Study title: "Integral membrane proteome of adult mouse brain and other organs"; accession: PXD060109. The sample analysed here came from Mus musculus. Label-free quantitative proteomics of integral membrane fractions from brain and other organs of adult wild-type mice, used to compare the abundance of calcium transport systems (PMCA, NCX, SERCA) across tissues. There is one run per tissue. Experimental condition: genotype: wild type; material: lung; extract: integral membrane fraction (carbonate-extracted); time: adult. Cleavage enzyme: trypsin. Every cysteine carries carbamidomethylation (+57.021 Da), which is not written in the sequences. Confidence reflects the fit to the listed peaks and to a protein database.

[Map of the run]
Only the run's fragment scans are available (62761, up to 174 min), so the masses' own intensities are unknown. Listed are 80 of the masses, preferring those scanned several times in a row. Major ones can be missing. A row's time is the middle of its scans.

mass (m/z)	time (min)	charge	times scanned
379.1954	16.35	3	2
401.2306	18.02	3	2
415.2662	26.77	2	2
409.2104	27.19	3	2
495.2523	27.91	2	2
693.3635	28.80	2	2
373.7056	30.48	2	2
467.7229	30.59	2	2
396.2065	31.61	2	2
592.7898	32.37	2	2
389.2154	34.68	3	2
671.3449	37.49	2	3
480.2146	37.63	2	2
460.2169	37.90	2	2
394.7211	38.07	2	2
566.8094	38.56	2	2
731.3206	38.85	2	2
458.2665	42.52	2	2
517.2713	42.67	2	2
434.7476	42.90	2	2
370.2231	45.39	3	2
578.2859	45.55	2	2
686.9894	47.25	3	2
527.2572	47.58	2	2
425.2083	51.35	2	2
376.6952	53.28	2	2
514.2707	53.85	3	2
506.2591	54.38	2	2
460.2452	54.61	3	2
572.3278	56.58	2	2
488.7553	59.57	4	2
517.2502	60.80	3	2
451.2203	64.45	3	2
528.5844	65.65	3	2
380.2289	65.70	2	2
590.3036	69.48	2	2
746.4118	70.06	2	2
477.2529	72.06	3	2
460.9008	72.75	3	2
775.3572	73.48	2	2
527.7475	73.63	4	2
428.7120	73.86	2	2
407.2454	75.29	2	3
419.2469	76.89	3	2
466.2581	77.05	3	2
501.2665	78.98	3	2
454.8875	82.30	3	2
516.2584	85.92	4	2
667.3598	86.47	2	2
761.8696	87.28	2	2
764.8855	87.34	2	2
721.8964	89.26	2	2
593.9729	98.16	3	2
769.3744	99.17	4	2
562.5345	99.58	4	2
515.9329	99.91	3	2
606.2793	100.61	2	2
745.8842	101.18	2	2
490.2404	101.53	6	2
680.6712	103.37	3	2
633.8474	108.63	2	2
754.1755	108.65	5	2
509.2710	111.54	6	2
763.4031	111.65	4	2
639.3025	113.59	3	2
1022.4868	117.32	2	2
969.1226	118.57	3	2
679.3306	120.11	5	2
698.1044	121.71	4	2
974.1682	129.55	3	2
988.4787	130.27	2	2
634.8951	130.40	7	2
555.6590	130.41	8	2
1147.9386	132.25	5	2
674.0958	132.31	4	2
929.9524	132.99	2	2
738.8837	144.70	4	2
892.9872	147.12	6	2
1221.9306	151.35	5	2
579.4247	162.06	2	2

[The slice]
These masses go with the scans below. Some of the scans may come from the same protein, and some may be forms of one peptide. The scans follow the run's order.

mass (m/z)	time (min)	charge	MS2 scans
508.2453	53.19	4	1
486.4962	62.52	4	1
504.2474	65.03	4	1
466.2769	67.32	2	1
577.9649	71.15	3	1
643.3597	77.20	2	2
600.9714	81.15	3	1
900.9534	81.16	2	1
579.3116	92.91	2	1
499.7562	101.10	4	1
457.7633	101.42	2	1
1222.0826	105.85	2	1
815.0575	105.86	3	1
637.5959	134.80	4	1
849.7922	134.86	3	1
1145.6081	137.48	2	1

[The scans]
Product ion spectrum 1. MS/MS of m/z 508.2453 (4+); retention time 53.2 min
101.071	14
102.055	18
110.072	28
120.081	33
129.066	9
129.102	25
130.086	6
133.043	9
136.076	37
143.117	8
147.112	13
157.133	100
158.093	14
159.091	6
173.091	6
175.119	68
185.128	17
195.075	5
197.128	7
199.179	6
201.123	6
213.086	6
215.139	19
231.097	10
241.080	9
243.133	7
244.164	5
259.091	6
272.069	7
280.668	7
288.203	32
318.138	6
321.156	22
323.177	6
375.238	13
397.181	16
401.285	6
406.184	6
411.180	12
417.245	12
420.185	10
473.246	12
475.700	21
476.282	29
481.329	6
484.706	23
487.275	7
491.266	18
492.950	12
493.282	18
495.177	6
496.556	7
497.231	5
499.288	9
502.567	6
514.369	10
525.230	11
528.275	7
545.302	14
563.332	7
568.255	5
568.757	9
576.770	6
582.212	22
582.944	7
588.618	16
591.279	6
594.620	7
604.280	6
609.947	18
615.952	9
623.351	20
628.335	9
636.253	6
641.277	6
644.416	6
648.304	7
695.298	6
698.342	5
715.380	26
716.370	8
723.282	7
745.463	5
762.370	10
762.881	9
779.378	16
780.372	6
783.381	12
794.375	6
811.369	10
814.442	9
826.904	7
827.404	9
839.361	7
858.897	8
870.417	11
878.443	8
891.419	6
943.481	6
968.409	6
Ions assigned:
- 157.133: a2
- 175.119: y1
- 288.203: y2
- 110.072: immonium H
- 102.055: immonium E
- 185.128: b2
- 779.378: y6
- 545.302: y4
- 101.071: immonium Q
- 158.093: y1-NH3
- 417.245: y3
- 814.442: y7-CH4SO
- 615.952: y15+++
- 827.404: y14-CH4SO++ isotope
- 858.897: y14++
- 878.443: y7
- 826.904: y14-CH4SO++
- 528.275: y4-NH3
- 576.770: b10++
- 943.481: y8-CH4SO
- 641.277: b6-H2O
- 794.375: y13++
- 568.255: b10-NH3++
Proposed sequence: ALEEESRAHEVSM(+15.99)QELR
ID confidence: 99%
Not ruled out: none close

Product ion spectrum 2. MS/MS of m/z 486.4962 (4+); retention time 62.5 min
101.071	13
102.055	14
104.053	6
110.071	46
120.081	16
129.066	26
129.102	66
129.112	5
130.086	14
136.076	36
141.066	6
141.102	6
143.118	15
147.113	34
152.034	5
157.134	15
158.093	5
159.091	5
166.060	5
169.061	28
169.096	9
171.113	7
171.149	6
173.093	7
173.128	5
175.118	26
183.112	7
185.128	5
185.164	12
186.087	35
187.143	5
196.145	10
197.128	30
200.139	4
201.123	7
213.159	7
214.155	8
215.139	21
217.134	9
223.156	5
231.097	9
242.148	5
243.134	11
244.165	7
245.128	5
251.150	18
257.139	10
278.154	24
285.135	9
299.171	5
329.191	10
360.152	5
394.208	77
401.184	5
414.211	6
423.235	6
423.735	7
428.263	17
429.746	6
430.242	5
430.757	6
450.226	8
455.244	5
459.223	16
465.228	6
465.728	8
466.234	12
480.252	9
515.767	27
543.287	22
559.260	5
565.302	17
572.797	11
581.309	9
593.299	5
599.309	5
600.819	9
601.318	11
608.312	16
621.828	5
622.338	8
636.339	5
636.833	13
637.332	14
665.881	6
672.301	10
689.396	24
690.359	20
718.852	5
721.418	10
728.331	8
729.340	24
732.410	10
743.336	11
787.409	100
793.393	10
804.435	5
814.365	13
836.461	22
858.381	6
Ions assigned:
- 515.767: y9++
- 175.118: y1
- 565.302: y10++
- 459.223: y8++
- 102.055: immonium E
- 101.071: immonium Q
- 814.365: b7
- 601.318: y11++ isotope
- 743.336: b6
- 672.301: b5
- 600.819: y11++
- 450.226: y8-H2O++
- 414.211: b3
- 129.112: a1
- 636.339: y12++
- 158.093: y1-NH3
Proposed sequence: RQEEEAAVLEAGEEARR
ID confidence: 90%
Not ruled out: none close

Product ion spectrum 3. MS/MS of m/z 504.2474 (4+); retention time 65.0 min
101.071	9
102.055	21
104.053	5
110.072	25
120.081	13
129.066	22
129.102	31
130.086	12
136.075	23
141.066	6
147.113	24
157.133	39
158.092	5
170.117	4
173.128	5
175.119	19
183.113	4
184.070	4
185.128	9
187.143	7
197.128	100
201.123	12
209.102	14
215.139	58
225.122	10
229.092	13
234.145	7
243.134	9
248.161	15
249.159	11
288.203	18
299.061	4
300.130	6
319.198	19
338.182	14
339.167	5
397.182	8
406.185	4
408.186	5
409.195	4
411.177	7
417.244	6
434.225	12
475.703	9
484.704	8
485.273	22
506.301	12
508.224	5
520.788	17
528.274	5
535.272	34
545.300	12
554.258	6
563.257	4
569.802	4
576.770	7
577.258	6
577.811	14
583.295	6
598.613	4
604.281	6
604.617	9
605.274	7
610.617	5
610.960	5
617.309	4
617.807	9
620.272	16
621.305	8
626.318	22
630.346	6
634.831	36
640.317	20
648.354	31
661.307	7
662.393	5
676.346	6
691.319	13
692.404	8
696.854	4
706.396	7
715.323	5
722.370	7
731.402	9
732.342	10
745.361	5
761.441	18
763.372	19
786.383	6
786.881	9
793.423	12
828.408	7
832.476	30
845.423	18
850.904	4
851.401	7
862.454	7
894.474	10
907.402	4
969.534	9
Relative to scan 1, the neutral mass is about 15.99 Da lighter. Recurring here: that scan's b2, b10++, y1, y2, y3 and y4. Moved by the same mass, divided by the ion's charge: scan 1's y6 to 763.372, y7 to 862.454, y13++ to 786.383, y14++ to 850.904, y15+++ to 610.617.
Ions assigned:
- 157.133: a2
- 110.072: immonium H
- 102.055: immonium E
- 175.119: y1
- 763.372: y6
- 845.423: y7-NH3
- 288.203: y2
- 545.300: y4
- 185.128: b2
- 786.881: y13++ isotope
- 101.071: immonium Q
- 661.307: b12-NH3++
- 862.454: y7
- 851.401: y14++ isotope
- 576.770: b10++
- 417.244: y3
- 676.346: y5
- 786.383: y13++
- 745.361: y6-H2O
- 158.092: y1-NH3
- 610.617: y15+++
- 104.053: immonium M
- 528.274: y4-NH3
- 850.904: y14++
Proposed sequence: ALEEESRAHEVSMQELR
ID confidence: 99%
Not ruled out: none close

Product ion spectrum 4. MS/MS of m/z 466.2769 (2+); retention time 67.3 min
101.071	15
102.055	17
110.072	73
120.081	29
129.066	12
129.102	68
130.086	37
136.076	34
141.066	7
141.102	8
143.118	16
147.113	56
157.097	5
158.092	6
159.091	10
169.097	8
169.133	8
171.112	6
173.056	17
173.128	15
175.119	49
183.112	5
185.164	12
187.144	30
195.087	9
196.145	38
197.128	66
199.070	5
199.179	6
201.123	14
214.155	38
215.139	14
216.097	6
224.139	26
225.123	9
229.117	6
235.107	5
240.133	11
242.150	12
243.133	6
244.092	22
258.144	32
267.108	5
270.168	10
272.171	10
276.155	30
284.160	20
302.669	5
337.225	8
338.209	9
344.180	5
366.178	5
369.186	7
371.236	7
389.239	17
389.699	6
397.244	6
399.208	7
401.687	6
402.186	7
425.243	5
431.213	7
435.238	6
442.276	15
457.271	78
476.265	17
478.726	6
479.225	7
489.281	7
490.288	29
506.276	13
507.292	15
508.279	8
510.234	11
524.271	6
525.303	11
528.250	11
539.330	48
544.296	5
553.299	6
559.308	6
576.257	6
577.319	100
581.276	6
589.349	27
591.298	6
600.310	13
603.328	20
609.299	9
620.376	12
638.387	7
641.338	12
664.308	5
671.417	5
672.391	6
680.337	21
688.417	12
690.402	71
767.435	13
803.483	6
Ions assigned:
- 577.319: y5
- 457.271: prec-H2O++
- 690.402: y6
- 129.102: y1-H2O
- 147.113: y1
- 214.155: a2
- 130.086: y1-NH3
- 258.144: y2-H2O
- 276.155: y2
- 490.288: y4
- 224.139: b2-H2O
- 389.239: y3
- 102.055: immonium E
- 101.071: a1
- 767.435: b7-H2O
- 242.150: b2
- 525.303: b5-H2O
- 338.209: b3-NH3
- 225.123: b2-NH3
- 337.225: b3-H2O
- 431.213: internal STLE
- 638.387: b6-H2O
- 559.308: y5-H2O
- 672.391: y6-H2O
- 803.483: y7
- 344.180: internal TLE
- 425.243: b4-NH3
Proposed sequence: QLLSTLEK
ID confidence: 99%
Not ruled out: none close
Probable second peptide in the scan: VEHGSVALPAIM(+15.99)R, charge 3, m/z 465.92; its peaks: y1 175.119, b2 229.117, b3 366.178, y3 435.238, y4 506.276, b5 510.234, y5 603.328, b6 609.299, b7 680.337

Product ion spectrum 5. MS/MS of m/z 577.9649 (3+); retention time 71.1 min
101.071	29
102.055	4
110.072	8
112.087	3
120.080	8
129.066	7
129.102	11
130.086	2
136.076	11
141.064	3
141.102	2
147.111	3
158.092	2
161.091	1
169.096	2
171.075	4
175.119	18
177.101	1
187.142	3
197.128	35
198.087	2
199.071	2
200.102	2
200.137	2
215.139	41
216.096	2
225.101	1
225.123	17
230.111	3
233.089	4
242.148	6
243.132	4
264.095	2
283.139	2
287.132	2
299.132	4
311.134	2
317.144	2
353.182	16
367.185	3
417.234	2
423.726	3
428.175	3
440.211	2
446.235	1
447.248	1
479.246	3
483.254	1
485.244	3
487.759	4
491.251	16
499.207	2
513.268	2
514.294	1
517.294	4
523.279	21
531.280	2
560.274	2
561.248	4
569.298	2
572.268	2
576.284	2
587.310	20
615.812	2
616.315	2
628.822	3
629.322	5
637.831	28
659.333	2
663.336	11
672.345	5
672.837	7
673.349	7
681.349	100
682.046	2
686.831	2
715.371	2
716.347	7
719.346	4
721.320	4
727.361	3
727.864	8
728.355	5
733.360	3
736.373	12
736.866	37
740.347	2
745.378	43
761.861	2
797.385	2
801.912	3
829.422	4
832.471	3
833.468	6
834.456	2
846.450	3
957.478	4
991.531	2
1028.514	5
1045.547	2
Ions assigned:
- 681.349: y11++
- 745.378: y12++
- 215.139: a2
- 736.866: y12-NH3++
- 101.071: immonium Q
- 637.831: y10++
- 523.279: y8++
- 587.310: y9++
- 175.119: y1
- 225.123: b2-H2O
- 353.182: b3-H2O
- 736.373: y12-H2O++
- 716.347: y5-NH3
- 672.837: y11-NH3++
- 242.148: internal LQ
- 629.322: y4-NH3
- 672.345: y11-H2O++
- 1028.514: y8-NH3
- 829.422: y6-NH3
- 243.132: b2
- 102.055: a1
- 517.294: y3
- 487.759: y7++
- 957.478: y7-NH3
- 299.132: internal QST-H2O
- 733.360: y5
- 230.111: internal TQ
- 479.246: y7-NH3++
- 423.726: y6++
- 628.822: y10-H2O++
- 367.185: y5++
- 846.450: y6
- 112.087: immonium R-NH3
- 801.912: y13++
- 200.102: internal QA
- 440.211: b4-H2O
- 317.144: internal QST
- 198.087: internal QS-H2O
- 216.096: internal QS
- 1045.547: y8
- 158.092: y1-NH3
- 715.371: y5-H2O
- 740.347: b7-H2O
Proposed sequence: ELQSTQAQLSEWRR
ID confidence: 99%
Not ruled out: none close

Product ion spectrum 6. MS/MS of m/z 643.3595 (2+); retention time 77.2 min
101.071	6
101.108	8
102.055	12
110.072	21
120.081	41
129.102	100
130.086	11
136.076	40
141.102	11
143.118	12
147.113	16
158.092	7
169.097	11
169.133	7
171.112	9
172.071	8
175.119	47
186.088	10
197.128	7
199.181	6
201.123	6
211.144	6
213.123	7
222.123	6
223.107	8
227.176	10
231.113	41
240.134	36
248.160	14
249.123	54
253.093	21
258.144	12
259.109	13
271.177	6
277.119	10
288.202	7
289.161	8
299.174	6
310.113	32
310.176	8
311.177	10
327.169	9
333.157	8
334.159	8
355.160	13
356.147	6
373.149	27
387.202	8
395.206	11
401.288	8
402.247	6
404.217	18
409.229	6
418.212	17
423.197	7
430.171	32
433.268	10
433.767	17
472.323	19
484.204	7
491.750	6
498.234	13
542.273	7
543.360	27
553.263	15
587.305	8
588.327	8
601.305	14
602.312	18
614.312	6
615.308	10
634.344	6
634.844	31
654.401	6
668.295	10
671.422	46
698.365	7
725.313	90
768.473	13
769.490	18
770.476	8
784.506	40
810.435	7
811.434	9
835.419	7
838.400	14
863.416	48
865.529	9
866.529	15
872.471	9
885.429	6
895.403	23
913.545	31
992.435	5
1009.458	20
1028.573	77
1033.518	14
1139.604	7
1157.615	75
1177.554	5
Ions assigned:
- 1028.573: y9
- 1157.615: y10
- 175.119: y1
- 671.422: y6
- 784.506: y7
- 240.134: b2-H2O
- 913.545: y8
- 634.844: prec-NH3++
- 543.360: y5
- 472.323: y4
- 355.160: b3-H2O
- 258.144: b2
- 102.055: immonium E
- 101.108: a1
- 401.288: y3
- 288.202: y2
- 484.204: b4-H2O
- 158.092: y1-NH3
- 1139.604: y10-H2O
- 101.071: immonium Q
- 885.429: b8
- 271.177: y2-NH3
- 356.147: b3-NH3
Proposed sequence: KEDELQAALLR
ID confidence: 99%
Not ruled out: none close

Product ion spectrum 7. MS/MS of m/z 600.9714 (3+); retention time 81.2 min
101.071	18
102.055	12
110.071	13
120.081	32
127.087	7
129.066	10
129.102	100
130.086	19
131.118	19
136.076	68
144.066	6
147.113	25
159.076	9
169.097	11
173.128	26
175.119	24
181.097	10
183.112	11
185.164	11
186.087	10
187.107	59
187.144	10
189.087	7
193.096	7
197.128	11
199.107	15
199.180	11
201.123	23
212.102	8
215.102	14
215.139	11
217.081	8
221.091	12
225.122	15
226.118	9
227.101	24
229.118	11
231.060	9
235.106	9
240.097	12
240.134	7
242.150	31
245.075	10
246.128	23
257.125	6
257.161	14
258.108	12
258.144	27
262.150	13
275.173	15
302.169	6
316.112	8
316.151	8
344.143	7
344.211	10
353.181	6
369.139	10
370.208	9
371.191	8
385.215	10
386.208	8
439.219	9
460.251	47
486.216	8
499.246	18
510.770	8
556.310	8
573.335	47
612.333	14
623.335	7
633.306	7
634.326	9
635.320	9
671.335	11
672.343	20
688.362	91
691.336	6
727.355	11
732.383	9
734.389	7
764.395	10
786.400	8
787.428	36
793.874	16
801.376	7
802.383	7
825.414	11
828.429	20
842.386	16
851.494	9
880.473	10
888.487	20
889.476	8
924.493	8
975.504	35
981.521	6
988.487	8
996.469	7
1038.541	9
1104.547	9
Ions assigned:
- 129.102: y1-H2O
- 688.362: y6
- 573.335: y5
- 460.251: y4
- 787.428: y7
- 242.150: b2
- 258.144: y2-NH3
- 147.113: y1
- 888.487: y8
- 130.086: y1-NH3
- 101.071: immonium Q
- 499.246: b4
- 842.386: b7
- 275.173: y2
- 225.122: b2-NH3
- 257.161: y2-H2O
- 612.333: b5
- 102.055: immonium E
- 727.355: b6
- 671.335: y6-NH3
- 385.215: y7-H2O++
- 370.208: b3
- 486.216: internal QELD
- 316.151: internal TVD
- 556.310: y5-NH3
- 386.208: y3-NH3
- 371.191: internal QEL
- 996.469: b9-H2O
- 344.143: internal LDD
- 353.181: b3-NH3
Proposed sequence: LQQELDDATVDLGQQK
ID confidence: 99%
Not ruled out: none close

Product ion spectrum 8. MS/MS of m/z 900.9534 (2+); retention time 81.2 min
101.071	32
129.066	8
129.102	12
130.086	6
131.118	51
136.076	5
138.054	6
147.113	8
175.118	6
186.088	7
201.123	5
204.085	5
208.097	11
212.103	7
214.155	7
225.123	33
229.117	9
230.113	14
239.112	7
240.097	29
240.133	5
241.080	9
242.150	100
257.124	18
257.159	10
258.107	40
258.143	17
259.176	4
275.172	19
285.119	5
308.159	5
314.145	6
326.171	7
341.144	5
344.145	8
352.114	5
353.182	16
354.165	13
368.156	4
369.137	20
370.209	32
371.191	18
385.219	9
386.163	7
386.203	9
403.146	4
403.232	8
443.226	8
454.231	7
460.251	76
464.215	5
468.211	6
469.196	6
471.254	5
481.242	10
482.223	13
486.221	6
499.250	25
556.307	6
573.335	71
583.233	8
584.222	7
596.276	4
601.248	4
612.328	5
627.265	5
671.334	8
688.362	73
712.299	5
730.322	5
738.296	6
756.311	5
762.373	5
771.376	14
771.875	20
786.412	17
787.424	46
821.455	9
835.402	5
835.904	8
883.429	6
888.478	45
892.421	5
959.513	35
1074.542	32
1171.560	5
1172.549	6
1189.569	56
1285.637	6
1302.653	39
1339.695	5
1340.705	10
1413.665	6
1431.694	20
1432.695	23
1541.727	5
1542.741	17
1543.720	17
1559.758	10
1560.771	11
Same neutral mass as scan 7, at another charge and at about the same time. Shared peaks include scan 7's b4, y1, y2, y4, y5, y6, y7 and y8.
Ions assigned:
- 242.150: b2
- 460.251: y4
- 688.362: y6
- 573.335: y5
- 1189.569: y11
- 787.424: y7
- 888.478: y8
- 258.107: internal QE
- 1302.653: y12
- 959.513: y9
- 225.123: b2-NH3
- 1074.542: y10
- 370.209: b3
- 101.071: immonium Q
- 240.097: internal QE-H2O
- 499.250: b4
- 1432.695: y13 isotope
- 1431.694: y13
- 771.875: y14-H2O++ isotope
- 275.172: y2
- 371.191: internal QEL
- 257.124: internal QQ
- 258.143: y2-NH3
- 353.182: b3-NH3
- 230.113: internal QE-CO
- 771.376: y14-H2O++
- 482.223: b4-NH3
- 129.102: y1-H2O
- 1560.771: y14 isotope
- 257.159: y2-H2O
- 1559.758: y14
- 481.242: b4-H2O
- 229.117: internal LD
- 386.203: y3-NH3
- 385.219: y3-H2O
- 147.113: y1
- 835.904: y15-NH3++
- 403.232: y3
- 344.145: internal LDD
- 443.226: y4-NH3
- 671.334: y6-NH3
- 214.155: a2
- 186.088: internal GQ
- 1172.549: y11-NH3
- 314.145: internal GQQ
- 486.221: internal QELD
- 130.086: y1-NH3
- 556.307: y5-NH3
- 1285.637: y12-NH3
- 201.123: internal TV
- 1171.560: y11-H2O
- 835.402: y15-H2O++
- 471.254: y9-H2O++
- 403.146: internal DDAT
Proposed sequence: LQQELDDATVDLGQQK
ID confidence: 99%
Not ruled out: none close

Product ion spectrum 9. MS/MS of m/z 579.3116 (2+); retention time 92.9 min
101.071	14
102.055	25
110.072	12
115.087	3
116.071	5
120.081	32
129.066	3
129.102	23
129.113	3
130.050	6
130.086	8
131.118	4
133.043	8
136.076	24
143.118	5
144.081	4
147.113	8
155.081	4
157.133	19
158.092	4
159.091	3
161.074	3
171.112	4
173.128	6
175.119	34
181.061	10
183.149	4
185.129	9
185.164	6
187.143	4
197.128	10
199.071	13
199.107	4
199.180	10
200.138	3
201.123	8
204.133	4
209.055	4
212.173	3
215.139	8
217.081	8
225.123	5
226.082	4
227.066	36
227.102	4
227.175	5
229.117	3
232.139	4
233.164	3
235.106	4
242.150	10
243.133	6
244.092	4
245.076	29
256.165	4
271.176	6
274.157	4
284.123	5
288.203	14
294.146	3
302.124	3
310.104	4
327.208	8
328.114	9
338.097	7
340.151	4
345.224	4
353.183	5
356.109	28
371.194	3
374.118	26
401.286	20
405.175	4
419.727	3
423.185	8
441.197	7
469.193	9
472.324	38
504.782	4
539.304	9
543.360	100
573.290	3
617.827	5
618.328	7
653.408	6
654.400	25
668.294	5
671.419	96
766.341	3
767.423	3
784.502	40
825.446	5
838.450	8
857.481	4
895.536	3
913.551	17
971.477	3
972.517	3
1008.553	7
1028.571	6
Compared with scan 6, the neutral mass is about 128.10 Da lighter. Shared peaks include scan 6's y2, y3, y4, y5, y6, y7, y8 and y9.
Ions assigned:
- 543.360: y5
- 671.419: y6
- 784.502: y7
- 472.324: y4
- 227.066: b2-H2O
- 175.119: y1
- 245.076: b2
- 356.109: b3-H2O
- 374.118: b3
- 102.055: a1
- 401.286: y3
- 157.133: internal AL-CO
- 913.551: y8
- 101.071: immonium Q
- 288.203: y2
- 199.180: internal LL-CO
- 242.150: internal LQ
- 469.193: b4-H2O
- 185.129: internal AL
- 215.139: internal EL-CO
- 217.081: a2
- 243.133: internal EL
- 271.176: y2-NH3
- 1028.571: y9
- 668.294: b6-H2O
- 225.123: internal EL-H2O
- 227.175: internal LL
- 353.183: internal ELQ-H2O
- 158.092: y1-NH3
- 256.165: internal AAL
- 371.194: internal ELQ
- 129.113: immonium R
- 895.536: y8-H2O
Proposed sequence: EDELQAALLR
ID confidence: 99%
Not ruled out: none close

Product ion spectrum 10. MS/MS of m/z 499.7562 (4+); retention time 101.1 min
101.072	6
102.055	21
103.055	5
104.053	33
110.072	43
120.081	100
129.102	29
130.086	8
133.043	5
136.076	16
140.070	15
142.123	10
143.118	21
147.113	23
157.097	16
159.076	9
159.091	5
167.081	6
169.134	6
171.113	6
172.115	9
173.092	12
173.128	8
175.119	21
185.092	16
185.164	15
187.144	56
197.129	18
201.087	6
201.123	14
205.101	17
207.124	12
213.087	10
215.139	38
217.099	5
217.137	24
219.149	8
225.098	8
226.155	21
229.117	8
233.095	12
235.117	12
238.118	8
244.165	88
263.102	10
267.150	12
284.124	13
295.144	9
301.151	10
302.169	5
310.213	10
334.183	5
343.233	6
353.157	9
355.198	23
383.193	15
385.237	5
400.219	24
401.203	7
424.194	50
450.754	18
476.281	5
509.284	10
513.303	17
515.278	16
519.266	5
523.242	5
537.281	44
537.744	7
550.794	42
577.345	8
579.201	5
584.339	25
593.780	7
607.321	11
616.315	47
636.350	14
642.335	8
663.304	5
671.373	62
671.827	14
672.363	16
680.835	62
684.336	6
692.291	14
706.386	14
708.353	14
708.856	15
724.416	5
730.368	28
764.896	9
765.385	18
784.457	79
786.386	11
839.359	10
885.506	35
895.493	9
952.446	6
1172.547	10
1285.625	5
Ions assigned:
- 680.835: y11++
- 424.194: b4
- 616.315: y10++
- 537.281: b5
- 110.072: immonium H
- 550.794: y9++
- 104.053: immonium M
- 730.368: y12++
- 400.219: internal SQAL
- 175.119: y1
- 102.055: immonium E
- 765.385: b7
- 450.754: y7++
- 515.278: y8++
- 671.827: y11-H2O++
- 636.350: b6
- 509.284: a5
- 353.157: b3
- 225.098: b2
- 642.335: y5-NH3
- 101.072: immonium Q
- 519.266: b5-H2O
Proposed sequence: HSQALVEMAEQLEQARR
ID confidence: 99%
Not ruled out: none close
Probable second peptide in the scan: ETAVFDATMICSGHHIFPHVPK, charge 5, m/z 499.65; its peaks: y1 147.113, y2 244.165, y3 343.233, b4 401.203, y5 577.345, y6 724.416

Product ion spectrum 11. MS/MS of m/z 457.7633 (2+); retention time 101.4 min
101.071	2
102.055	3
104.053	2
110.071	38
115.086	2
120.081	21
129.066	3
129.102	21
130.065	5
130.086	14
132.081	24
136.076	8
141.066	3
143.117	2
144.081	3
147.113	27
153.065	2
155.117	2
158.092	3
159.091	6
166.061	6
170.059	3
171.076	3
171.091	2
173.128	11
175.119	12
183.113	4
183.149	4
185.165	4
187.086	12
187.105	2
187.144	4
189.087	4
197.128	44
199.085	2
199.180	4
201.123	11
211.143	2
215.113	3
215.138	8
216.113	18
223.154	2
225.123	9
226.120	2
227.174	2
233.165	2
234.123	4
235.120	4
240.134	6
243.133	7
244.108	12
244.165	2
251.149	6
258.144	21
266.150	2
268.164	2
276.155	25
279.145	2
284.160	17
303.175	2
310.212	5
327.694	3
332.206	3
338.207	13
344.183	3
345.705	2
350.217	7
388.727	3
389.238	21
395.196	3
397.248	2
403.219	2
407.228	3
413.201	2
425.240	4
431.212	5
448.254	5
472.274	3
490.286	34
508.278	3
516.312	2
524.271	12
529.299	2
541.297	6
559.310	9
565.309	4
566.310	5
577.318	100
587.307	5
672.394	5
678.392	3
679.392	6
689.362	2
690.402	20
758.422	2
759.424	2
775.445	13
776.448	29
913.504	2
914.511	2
Relative to scan 4, the neutral mass is about 17.03 Da lighter. The peaks in common include scan 4's y1, y2, y3, y4, y5 and y6. Moved by the same mass: that scan's b2 to 225.123.
Ions assigned:
- 577.318: y5
- 197.128: a2
- 490.286: y4
- 147.113: y1
- 276.155: y2
- 389.238: y3
- 258.144: y2-H2O
- 129.102: y1-H2O
- 690.402: y6
- 130.086: y1-NH3
- 338.207: b3
- 201.123: internal LS
- 173.128: internal LS-CO
- 559.310: y5-H2O
- 225.123: b2
- 215.138: internal TL
- 243.133: internal LE
- 310.212: a3
- 431.212: internal STLE
- 672.394: y6-H2O
- 425.240: b4
- 187.144: internal TL-CO
- 183.113: internal LS-H2O
- 189.087: internal ST
- 199.180: internal LL-CO
- 508.278: b5-H2O
- 171.076: internal ST-H2O
- 407.228: b4-H2O
- 344.183: internal TLE
- 472.274: y4-H2O
- 102.055: immonium E
- 101.071: immonium Q
- 345.705: y6++
- 227.174: internal LL
Proposed sequence: (-17.03)-QLLSTLEK
ID confidence: 99%
Not ruled out: none close

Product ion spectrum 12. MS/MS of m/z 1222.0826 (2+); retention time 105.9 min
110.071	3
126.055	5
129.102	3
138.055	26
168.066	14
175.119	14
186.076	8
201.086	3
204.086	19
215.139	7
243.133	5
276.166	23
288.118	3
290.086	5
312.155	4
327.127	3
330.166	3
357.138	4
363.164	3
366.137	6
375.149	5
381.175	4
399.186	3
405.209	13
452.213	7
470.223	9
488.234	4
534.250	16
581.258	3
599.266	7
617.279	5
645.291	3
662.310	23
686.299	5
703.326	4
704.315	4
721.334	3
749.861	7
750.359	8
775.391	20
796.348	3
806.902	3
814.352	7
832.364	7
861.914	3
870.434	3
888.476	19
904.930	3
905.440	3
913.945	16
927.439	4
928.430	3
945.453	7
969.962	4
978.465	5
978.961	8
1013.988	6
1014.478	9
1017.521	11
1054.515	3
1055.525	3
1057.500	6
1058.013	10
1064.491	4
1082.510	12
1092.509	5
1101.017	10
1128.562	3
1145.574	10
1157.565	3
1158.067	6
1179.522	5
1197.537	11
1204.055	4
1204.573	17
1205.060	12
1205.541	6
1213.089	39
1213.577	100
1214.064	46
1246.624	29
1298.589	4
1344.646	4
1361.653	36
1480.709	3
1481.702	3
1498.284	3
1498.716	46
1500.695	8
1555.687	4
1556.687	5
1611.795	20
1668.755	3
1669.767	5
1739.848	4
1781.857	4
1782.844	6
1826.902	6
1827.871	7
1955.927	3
Ions assigned:
- 1213.577: prec-NH3++
- 1498.716: y12
- 1213.089: prec-H2O++
- 1361.653: y11
- 1246.624: y10
- 276.166: y2
- 662.310: y5
- 1611.795: y13
- 775.391: y6
- 888.476: y7
- 534.250: y4
- 913.945: y15++
- 175.119: y1
- 405.209: y3
- 1082.510: b10
- 1017.521: y8
- 1197.537: b11
- 1145.574: y9
- 1101.017: y19++
- 470.223: b5-H2O
- 750.359: y12++ isotope
- 978.961: y16++ isotope
- 599.266: b11++
- 215.139: a2
- 832.364: b8
- 749.861: y12++
- 814.352: b8-H2O
- 945.453: b9
- 1826.902: y15
- 1013.988: y17++
- 1158.067: y20++ isotope
- 1057.500: y18++
- 617.279: b6
- 1179.522: b11-H2O
- 375.149: internal SSAE
- 978.465: y16++
- 1092.509: y19-NH3++
- 1556.687: b14 isotope
- 1669.767: b15 isotope
- 243.133: b2
- 686.299: b7-H2O
- 927.439: b9-H2O
- 1781.857: b16
- 1739.848: y14
- 312.155: b3-H2O
- 1064.491: b10-H2O
- 969.962: y16-NH3++
- 1555.687: b14
- 704.315: b7
- 488.234: b5
- 1298.589: b12
- 1481.702: y12-H2O isotope
- 288.118: internal SAE
- 1668.755: b15
- 399.186: b4-H2O
- 201.086: internal AE
- 905.440: y15-NH3++
- 870.434: y14++
- 1055.525: a10 isotope
- 110.071: immonium H
- 928.430: b9-NH3
- 1054.515: a10
- 1157.565: y20++
- 1128.562: y9-NH3
- 1955.927: y16
- 330.166: b3
- 861.914: y14-NH3++
- 1480.709: y12-H2O
Proposed sequence: ELSSAESQLHDTQELLQEETR
ID confidence: 99%
Not ruled out: none close

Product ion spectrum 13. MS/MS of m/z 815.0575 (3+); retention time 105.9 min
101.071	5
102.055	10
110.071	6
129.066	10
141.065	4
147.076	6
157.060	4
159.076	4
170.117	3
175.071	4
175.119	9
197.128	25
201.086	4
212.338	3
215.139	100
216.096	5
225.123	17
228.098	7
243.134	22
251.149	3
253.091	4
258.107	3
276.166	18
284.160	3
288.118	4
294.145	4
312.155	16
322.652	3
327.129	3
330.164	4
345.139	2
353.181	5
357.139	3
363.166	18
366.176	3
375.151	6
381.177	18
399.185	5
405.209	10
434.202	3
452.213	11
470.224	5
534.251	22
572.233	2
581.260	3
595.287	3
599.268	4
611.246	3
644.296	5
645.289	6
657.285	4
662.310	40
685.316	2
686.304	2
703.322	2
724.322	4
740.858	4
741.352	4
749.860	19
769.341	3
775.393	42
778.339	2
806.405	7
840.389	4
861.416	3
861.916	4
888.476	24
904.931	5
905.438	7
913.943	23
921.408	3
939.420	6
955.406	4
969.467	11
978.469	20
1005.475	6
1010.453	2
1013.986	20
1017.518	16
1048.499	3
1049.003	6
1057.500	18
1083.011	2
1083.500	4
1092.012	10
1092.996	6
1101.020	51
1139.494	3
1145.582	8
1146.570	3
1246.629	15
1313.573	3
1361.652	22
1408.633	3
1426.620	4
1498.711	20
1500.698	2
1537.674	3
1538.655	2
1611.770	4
Same neutral mass as scan 12, in a different charge state and at about the same time. Recurring here: scan 12's y11, y12, y12++, y15++, y16++, y17++, y18++ and y19++.
Ions assigned:
- 215.139: a2
- 1101.020: y19++
- 775.393: y6
- 662.310: y5
- 888.476: y7
- 913.943: y15++
- 243.134: b2
- 1361.652: y11
- 534.251: y4
- 1498.711: y12
- 1013.986: y17++
- 978.469: y16++
- 749.860: y12++
- 276.166: y2
- 1057.500: y18++
- 225.123: b2-H2O
- 1017.518: y8
- 312.155: b3-H2O
- 1246.629: y10
- 969.467: y16-H2O++
- 102.055: a1
- 405.209: y3
- 1092.012: y19-H2O++
- 175.119: y1
- 1145.582: y9
- 806.405: y13++
- 905.438: y15-NH3++
- 375.151: internal SSAE
- 645.289: y5-NH3
- 1005.475: y17-NH3++
- 1049.003: y18-H2O++ isotope
- 110.071: immonium H
- 147.076: internal SS-CO
- 470.224: b5-H2O
- 644.296: y5-H2O
- 216.096: internal SQ
- 399.185: b4-H2O
- 904.931: y15-H2O++
- 101.071: immonium Q
- 157.060: internal SS-H2O
- 201.086: internal AE
- 599.268: b11++
- 861.916: y14-NH3++
- 741.352: y12-NH3++
- 141.065: internal SA-H2O
- 288.118: internal SAE
- 330.164: b3
- 159.076: internal SA
- 740.858: y12-H2O++
- 175.071: internal SS
- 253.091: internal HD
- 322.652: y5-H2O++
- 769.341: b14-H2O++
- 1537.674: b14-H2O
- 1408.633: b13-H2O
- 327.129: internal ESQ-H2O
- 251.149: internal LH
- 861.416: y14-H2O++
- 366.176: internal LHD
- 1048.499: y18-H2O++
- 258.107: internal QE
- 345.139: internal ESQ
- 778.339: b14++
- 1538.655: b14-NH3
- 686.304: b7-H2O
Proposed sequence: ELSSAESQLHDTQELLQEETR
ID confidence: 99%
Not ruled out: none close

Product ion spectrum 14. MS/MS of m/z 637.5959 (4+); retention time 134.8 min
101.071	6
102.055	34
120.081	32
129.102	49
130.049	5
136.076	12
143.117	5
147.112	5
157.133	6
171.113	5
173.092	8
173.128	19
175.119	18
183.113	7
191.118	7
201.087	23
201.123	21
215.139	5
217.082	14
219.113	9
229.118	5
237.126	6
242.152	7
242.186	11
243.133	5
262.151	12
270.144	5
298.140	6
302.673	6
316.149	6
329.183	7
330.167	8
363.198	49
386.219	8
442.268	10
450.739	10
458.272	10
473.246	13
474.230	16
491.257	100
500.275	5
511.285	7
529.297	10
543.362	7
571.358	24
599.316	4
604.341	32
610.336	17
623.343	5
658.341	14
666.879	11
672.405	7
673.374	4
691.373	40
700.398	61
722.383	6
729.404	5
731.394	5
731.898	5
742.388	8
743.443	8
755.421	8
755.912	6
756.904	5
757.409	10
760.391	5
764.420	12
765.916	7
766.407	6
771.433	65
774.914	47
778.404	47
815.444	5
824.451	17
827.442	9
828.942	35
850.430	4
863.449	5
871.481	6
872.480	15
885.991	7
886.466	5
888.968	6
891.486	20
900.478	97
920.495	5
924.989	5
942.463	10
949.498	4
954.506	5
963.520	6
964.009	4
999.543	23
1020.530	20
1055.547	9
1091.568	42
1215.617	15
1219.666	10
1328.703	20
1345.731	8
Ions assigned:
- 491.257: y4
- 900.478: b8
- 771.433: b7
- 700.398: b6
- 363.198: y3
- 774.914: y14++
- 778.404: y7
- 1091.568: y10
- 691.373: y6
- 828.942: b15++
- 102.055: immonium E
- 604.341: y5
- 571.358: b5
- 201.087: internal EA
- 999.543: b9
- 201.123: internal LS
- 1020.530: y9
- 1328.703: b12
- 891.486: y8
- 173.128: internal LS-CO
- 175.119: y1
- 610.336: y11++
- 824.451: y15++
- 474.230: y4-NH3
- 1215.617: b11
- 872.480: a8
- 217.082: internal SE
- 473.246: y4-H2O
- 262.151: y2
- 764.420: b14++
- 666.879: y12++
- 242.186: internal LK
- 450.739: b8++
- 458.272: b4
- 1219.666: y11
- 442.268: internal ELKA
- 330.167: internal SLE
- 755.421: b14-H2O++
- 173.092: internal EA-CO
- 743.443: a7
- 386.219: b7++
- 765.916: y14-H2O++
- 672.405: a6
- 242.152: internal LQ
- 183.113: internal LS-H2O
- 329.183: internal KAE
- 543.362: a5
- 237.126: y4-H2O++
- 298.140: internal EVS-H2O
- 888.968: y16++
- 755.912: b14-NH3++
- 963.520: b18-H2O++
- 316.149: internal EVS
- 766.407: y14-NH3++
- 101.071: immonium Q
- 302.673: y5++
- 229.118: internal EV
- 243.133: internal LE
- 920.495: b17-NH3++
- 731.898: y13++ isotope
- 500.275: b9++
- 815.444: y15-H2O++
- 760.391: y7-H2O
- 731.394: y13++
- 215.139: internal LE-CO
- 964.009: b18-NH3++
Proposed sequence: TRLSLEAEVSELKAELSSLQTSR
ID confidence: 99%
Not ruled out: none close

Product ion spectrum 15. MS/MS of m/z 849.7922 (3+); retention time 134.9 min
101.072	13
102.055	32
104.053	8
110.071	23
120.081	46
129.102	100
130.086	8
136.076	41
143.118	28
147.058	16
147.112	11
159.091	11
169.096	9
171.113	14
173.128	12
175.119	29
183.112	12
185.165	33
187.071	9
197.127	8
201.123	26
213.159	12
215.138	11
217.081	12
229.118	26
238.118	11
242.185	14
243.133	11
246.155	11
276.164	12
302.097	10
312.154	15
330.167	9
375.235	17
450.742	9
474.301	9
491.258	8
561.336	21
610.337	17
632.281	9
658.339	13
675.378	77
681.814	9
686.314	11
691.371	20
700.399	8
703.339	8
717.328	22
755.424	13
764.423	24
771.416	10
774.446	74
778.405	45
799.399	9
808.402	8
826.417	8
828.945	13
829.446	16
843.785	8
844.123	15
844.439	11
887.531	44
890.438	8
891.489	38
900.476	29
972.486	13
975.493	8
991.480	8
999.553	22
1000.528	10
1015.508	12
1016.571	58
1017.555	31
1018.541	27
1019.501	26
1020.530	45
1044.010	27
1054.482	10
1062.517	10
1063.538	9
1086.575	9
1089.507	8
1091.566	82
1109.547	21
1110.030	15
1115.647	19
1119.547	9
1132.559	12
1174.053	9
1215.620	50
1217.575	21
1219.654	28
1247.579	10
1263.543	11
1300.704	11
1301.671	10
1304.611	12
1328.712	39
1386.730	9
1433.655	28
The same neutral mass as scan 14, at another charge and at about the same time. The peaks in common include that scan's y4, y6, y7, y8, y9, y10, y11 and y11++.
Ions assigned:
- 1091.566: y10
- 1215.620: b11
- 1020.530: y9
- 778.405: y7
- 1328.712: b12
- 891.489: y8
- 102.055: immonium E
- 175.119: y1
- 900.476: b8
- 1219.654: y11
- 764.423: b14++
- 999.553: b9
- 691.371: y6
- 610.337: y11++
- 829.446: b15++ isotope
- 844.123: prec-NH3+++
- 312.154: internal SLE-H2O
- 755.424: b14-H2O++
- 101.072: immonium Q
- 828.945: b15++
- 1300.704: a12
- 450.742: b8++
- 330.167: internal SLE
- 1086.575: b10
- 843.785: prec-H2O+++
- 700.399: b6
- 491.258: y4
Proposed sequence: TRLSLEAEVSELKAELSSLQTSR
ID confidence: 98%
Not ruled out: none close

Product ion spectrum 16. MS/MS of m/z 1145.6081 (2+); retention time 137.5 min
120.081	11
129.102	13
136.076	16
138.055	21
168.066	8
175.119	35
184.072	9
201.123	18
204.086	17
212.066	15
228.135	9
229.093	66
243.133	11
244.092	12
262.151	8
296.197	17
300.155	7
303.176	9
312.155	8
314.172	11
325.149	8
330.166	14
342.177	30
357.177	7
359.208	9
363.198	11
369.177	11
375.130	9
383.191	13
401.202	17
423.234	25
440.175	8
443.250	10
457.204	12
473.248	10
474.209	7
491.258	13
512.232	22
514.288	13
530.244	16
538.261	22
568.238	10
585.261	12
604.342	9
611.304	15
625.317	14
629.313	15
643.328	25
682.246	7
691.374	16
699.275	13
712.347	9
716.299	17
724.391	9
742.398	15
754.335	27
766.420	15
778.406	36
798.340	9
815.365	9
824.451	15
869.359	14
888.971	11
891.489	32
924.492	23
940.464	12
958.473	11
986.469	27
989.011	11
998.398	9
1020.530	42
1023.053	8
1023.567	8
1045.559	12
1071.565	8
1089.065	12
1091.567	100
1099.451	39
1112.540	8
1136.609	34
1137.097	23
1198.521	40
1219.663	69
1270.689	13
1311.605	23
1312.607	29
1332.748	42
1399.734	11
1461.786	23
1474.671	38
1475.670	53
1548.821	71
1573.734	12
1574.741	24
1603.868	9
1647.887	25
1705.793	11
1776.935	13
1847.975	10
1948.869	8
Compared with scan 14, the neutral mass is about 257.15 Da lighter. Recurring here: that scan's y6, y7, y8, y9, y10, y11, y15++ and y16++. Moved by the same mass: scan 14's b4 to 201.123 (b2 here), b6 to 443.250 (b4 here), b7 to 514.288 (b5 here), b8 to 643.328 (b6 here), b9 to 742.398 (b7 here).
Ions assigned:
- 1091.567: y10
- 1548.821: y14
- 1219.663: y11
- 1332.748: y12
- 1020.530: y9
- 778.406: y7
- 175.119: y1
- 1136.609: prec-H2O++
- 891.489: y8
- 1647.887: y15
- 643.328: b6
- 924.492: y17++
- 1137.097: prec-NH3++
- 1461.786: y13
- 201.123: b2
- 296.197: b3-H2O
- 401.202: internal SLEA
- 691.374: y6
- 824.451: y15++
- 742.398: b7
- 625.317: b6-H2O
- 330.166: internal SLE
- 1270.689: b12
- 491.258: y4
- 514.288: b5
- 1776.935: y16
- 1089.065: y20++
- 940.464: b9-H2O
- 1045.559: y19++
- 314.172: internal LEA
- 888.971: y16++
- 989.011: y18++
- 958.473: b9
- 363.198: y3
- 1399.734: b13
- 243.133: internal LE
- 443.250: b4
- 473.248: y4-H2O
- 1847.975: y17
- 724.391: b7-H2O
- 604.342: y5
- 1071.565: b10
- 312.155: internal SLE-H2O
- 262.151: y2
- 300.155: internal AEV
Proposed sequence: LSLEAEVSELKAELSSLQTSR
ID confidence: 99%
Not ruled out: none close
Probable second peptide in the scan: NNIDQMVYIVTEDTDDFTR, charge 2, m/z 1145.02; its peaks: b2 229.093, b3 342.177, y3 423.234, b4 457.204, y4 538.261, b5 585.261, b6 716.299, y6 754.335, y7 869.359, y9 1099.451, y10 1198.521, y11 1311.605, y12 1474.671, y13 1573.734

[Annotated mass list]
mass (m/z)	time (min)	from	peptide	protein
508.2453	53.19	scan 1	ALEEESRAHEVSM(+15.99)QELR	Myh14
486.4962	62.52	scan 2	RQEEEAAVLEAGEEARR	Myh14
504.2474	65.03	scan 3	ALEEESRAHEVSMQELR	Myh14
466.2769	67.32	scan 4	QLLSTLEK	Myh14
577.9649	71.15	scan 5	ELQSTQAQLSEWRR	Myh14
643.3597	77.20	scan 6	KEDELQAALLR	Myh14
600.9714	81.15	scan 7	LQQELDDATVDLGQQK	Myh14
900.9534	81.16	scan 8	LQQELDDATVDLGQQK	Myh14
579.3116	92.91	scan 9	EDELQAALLR	Myh14
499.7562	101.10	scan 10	HSQALVEMAEQLEQARR	Myh14
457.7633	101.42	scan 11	(-17.03)-QLLSTLEK	Myh14
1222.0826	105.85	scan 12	ELSSAESQLHDTQELLQEETR	Myh14
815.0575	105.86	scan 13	ELSSAESQLHDTQELLQEETR	Myh14
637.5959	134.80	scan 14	TRLSLEAEVSELKAELSSLQTSR	Myh14
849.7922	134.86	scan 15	TRLSLEAEVSELKAELSSLQTSR	Myh14
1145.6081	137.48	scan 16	LSLEAEVSELKAELSSLQTSR	Myh14

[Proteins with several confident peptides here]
- Scans 1, 2, 3, 4, 5, 6, 7, 8, 9, 10, 11, 12, 13, 14, 15 and 16: 11 peptides of Myosin-14 (Myh14, Q6URW6). These scans cover residues 1109-1119, 1203-1219, 1222-1238, 1246-1268, 1330-1350, 1386-1416 and 1446-1469 of its 2000 residues.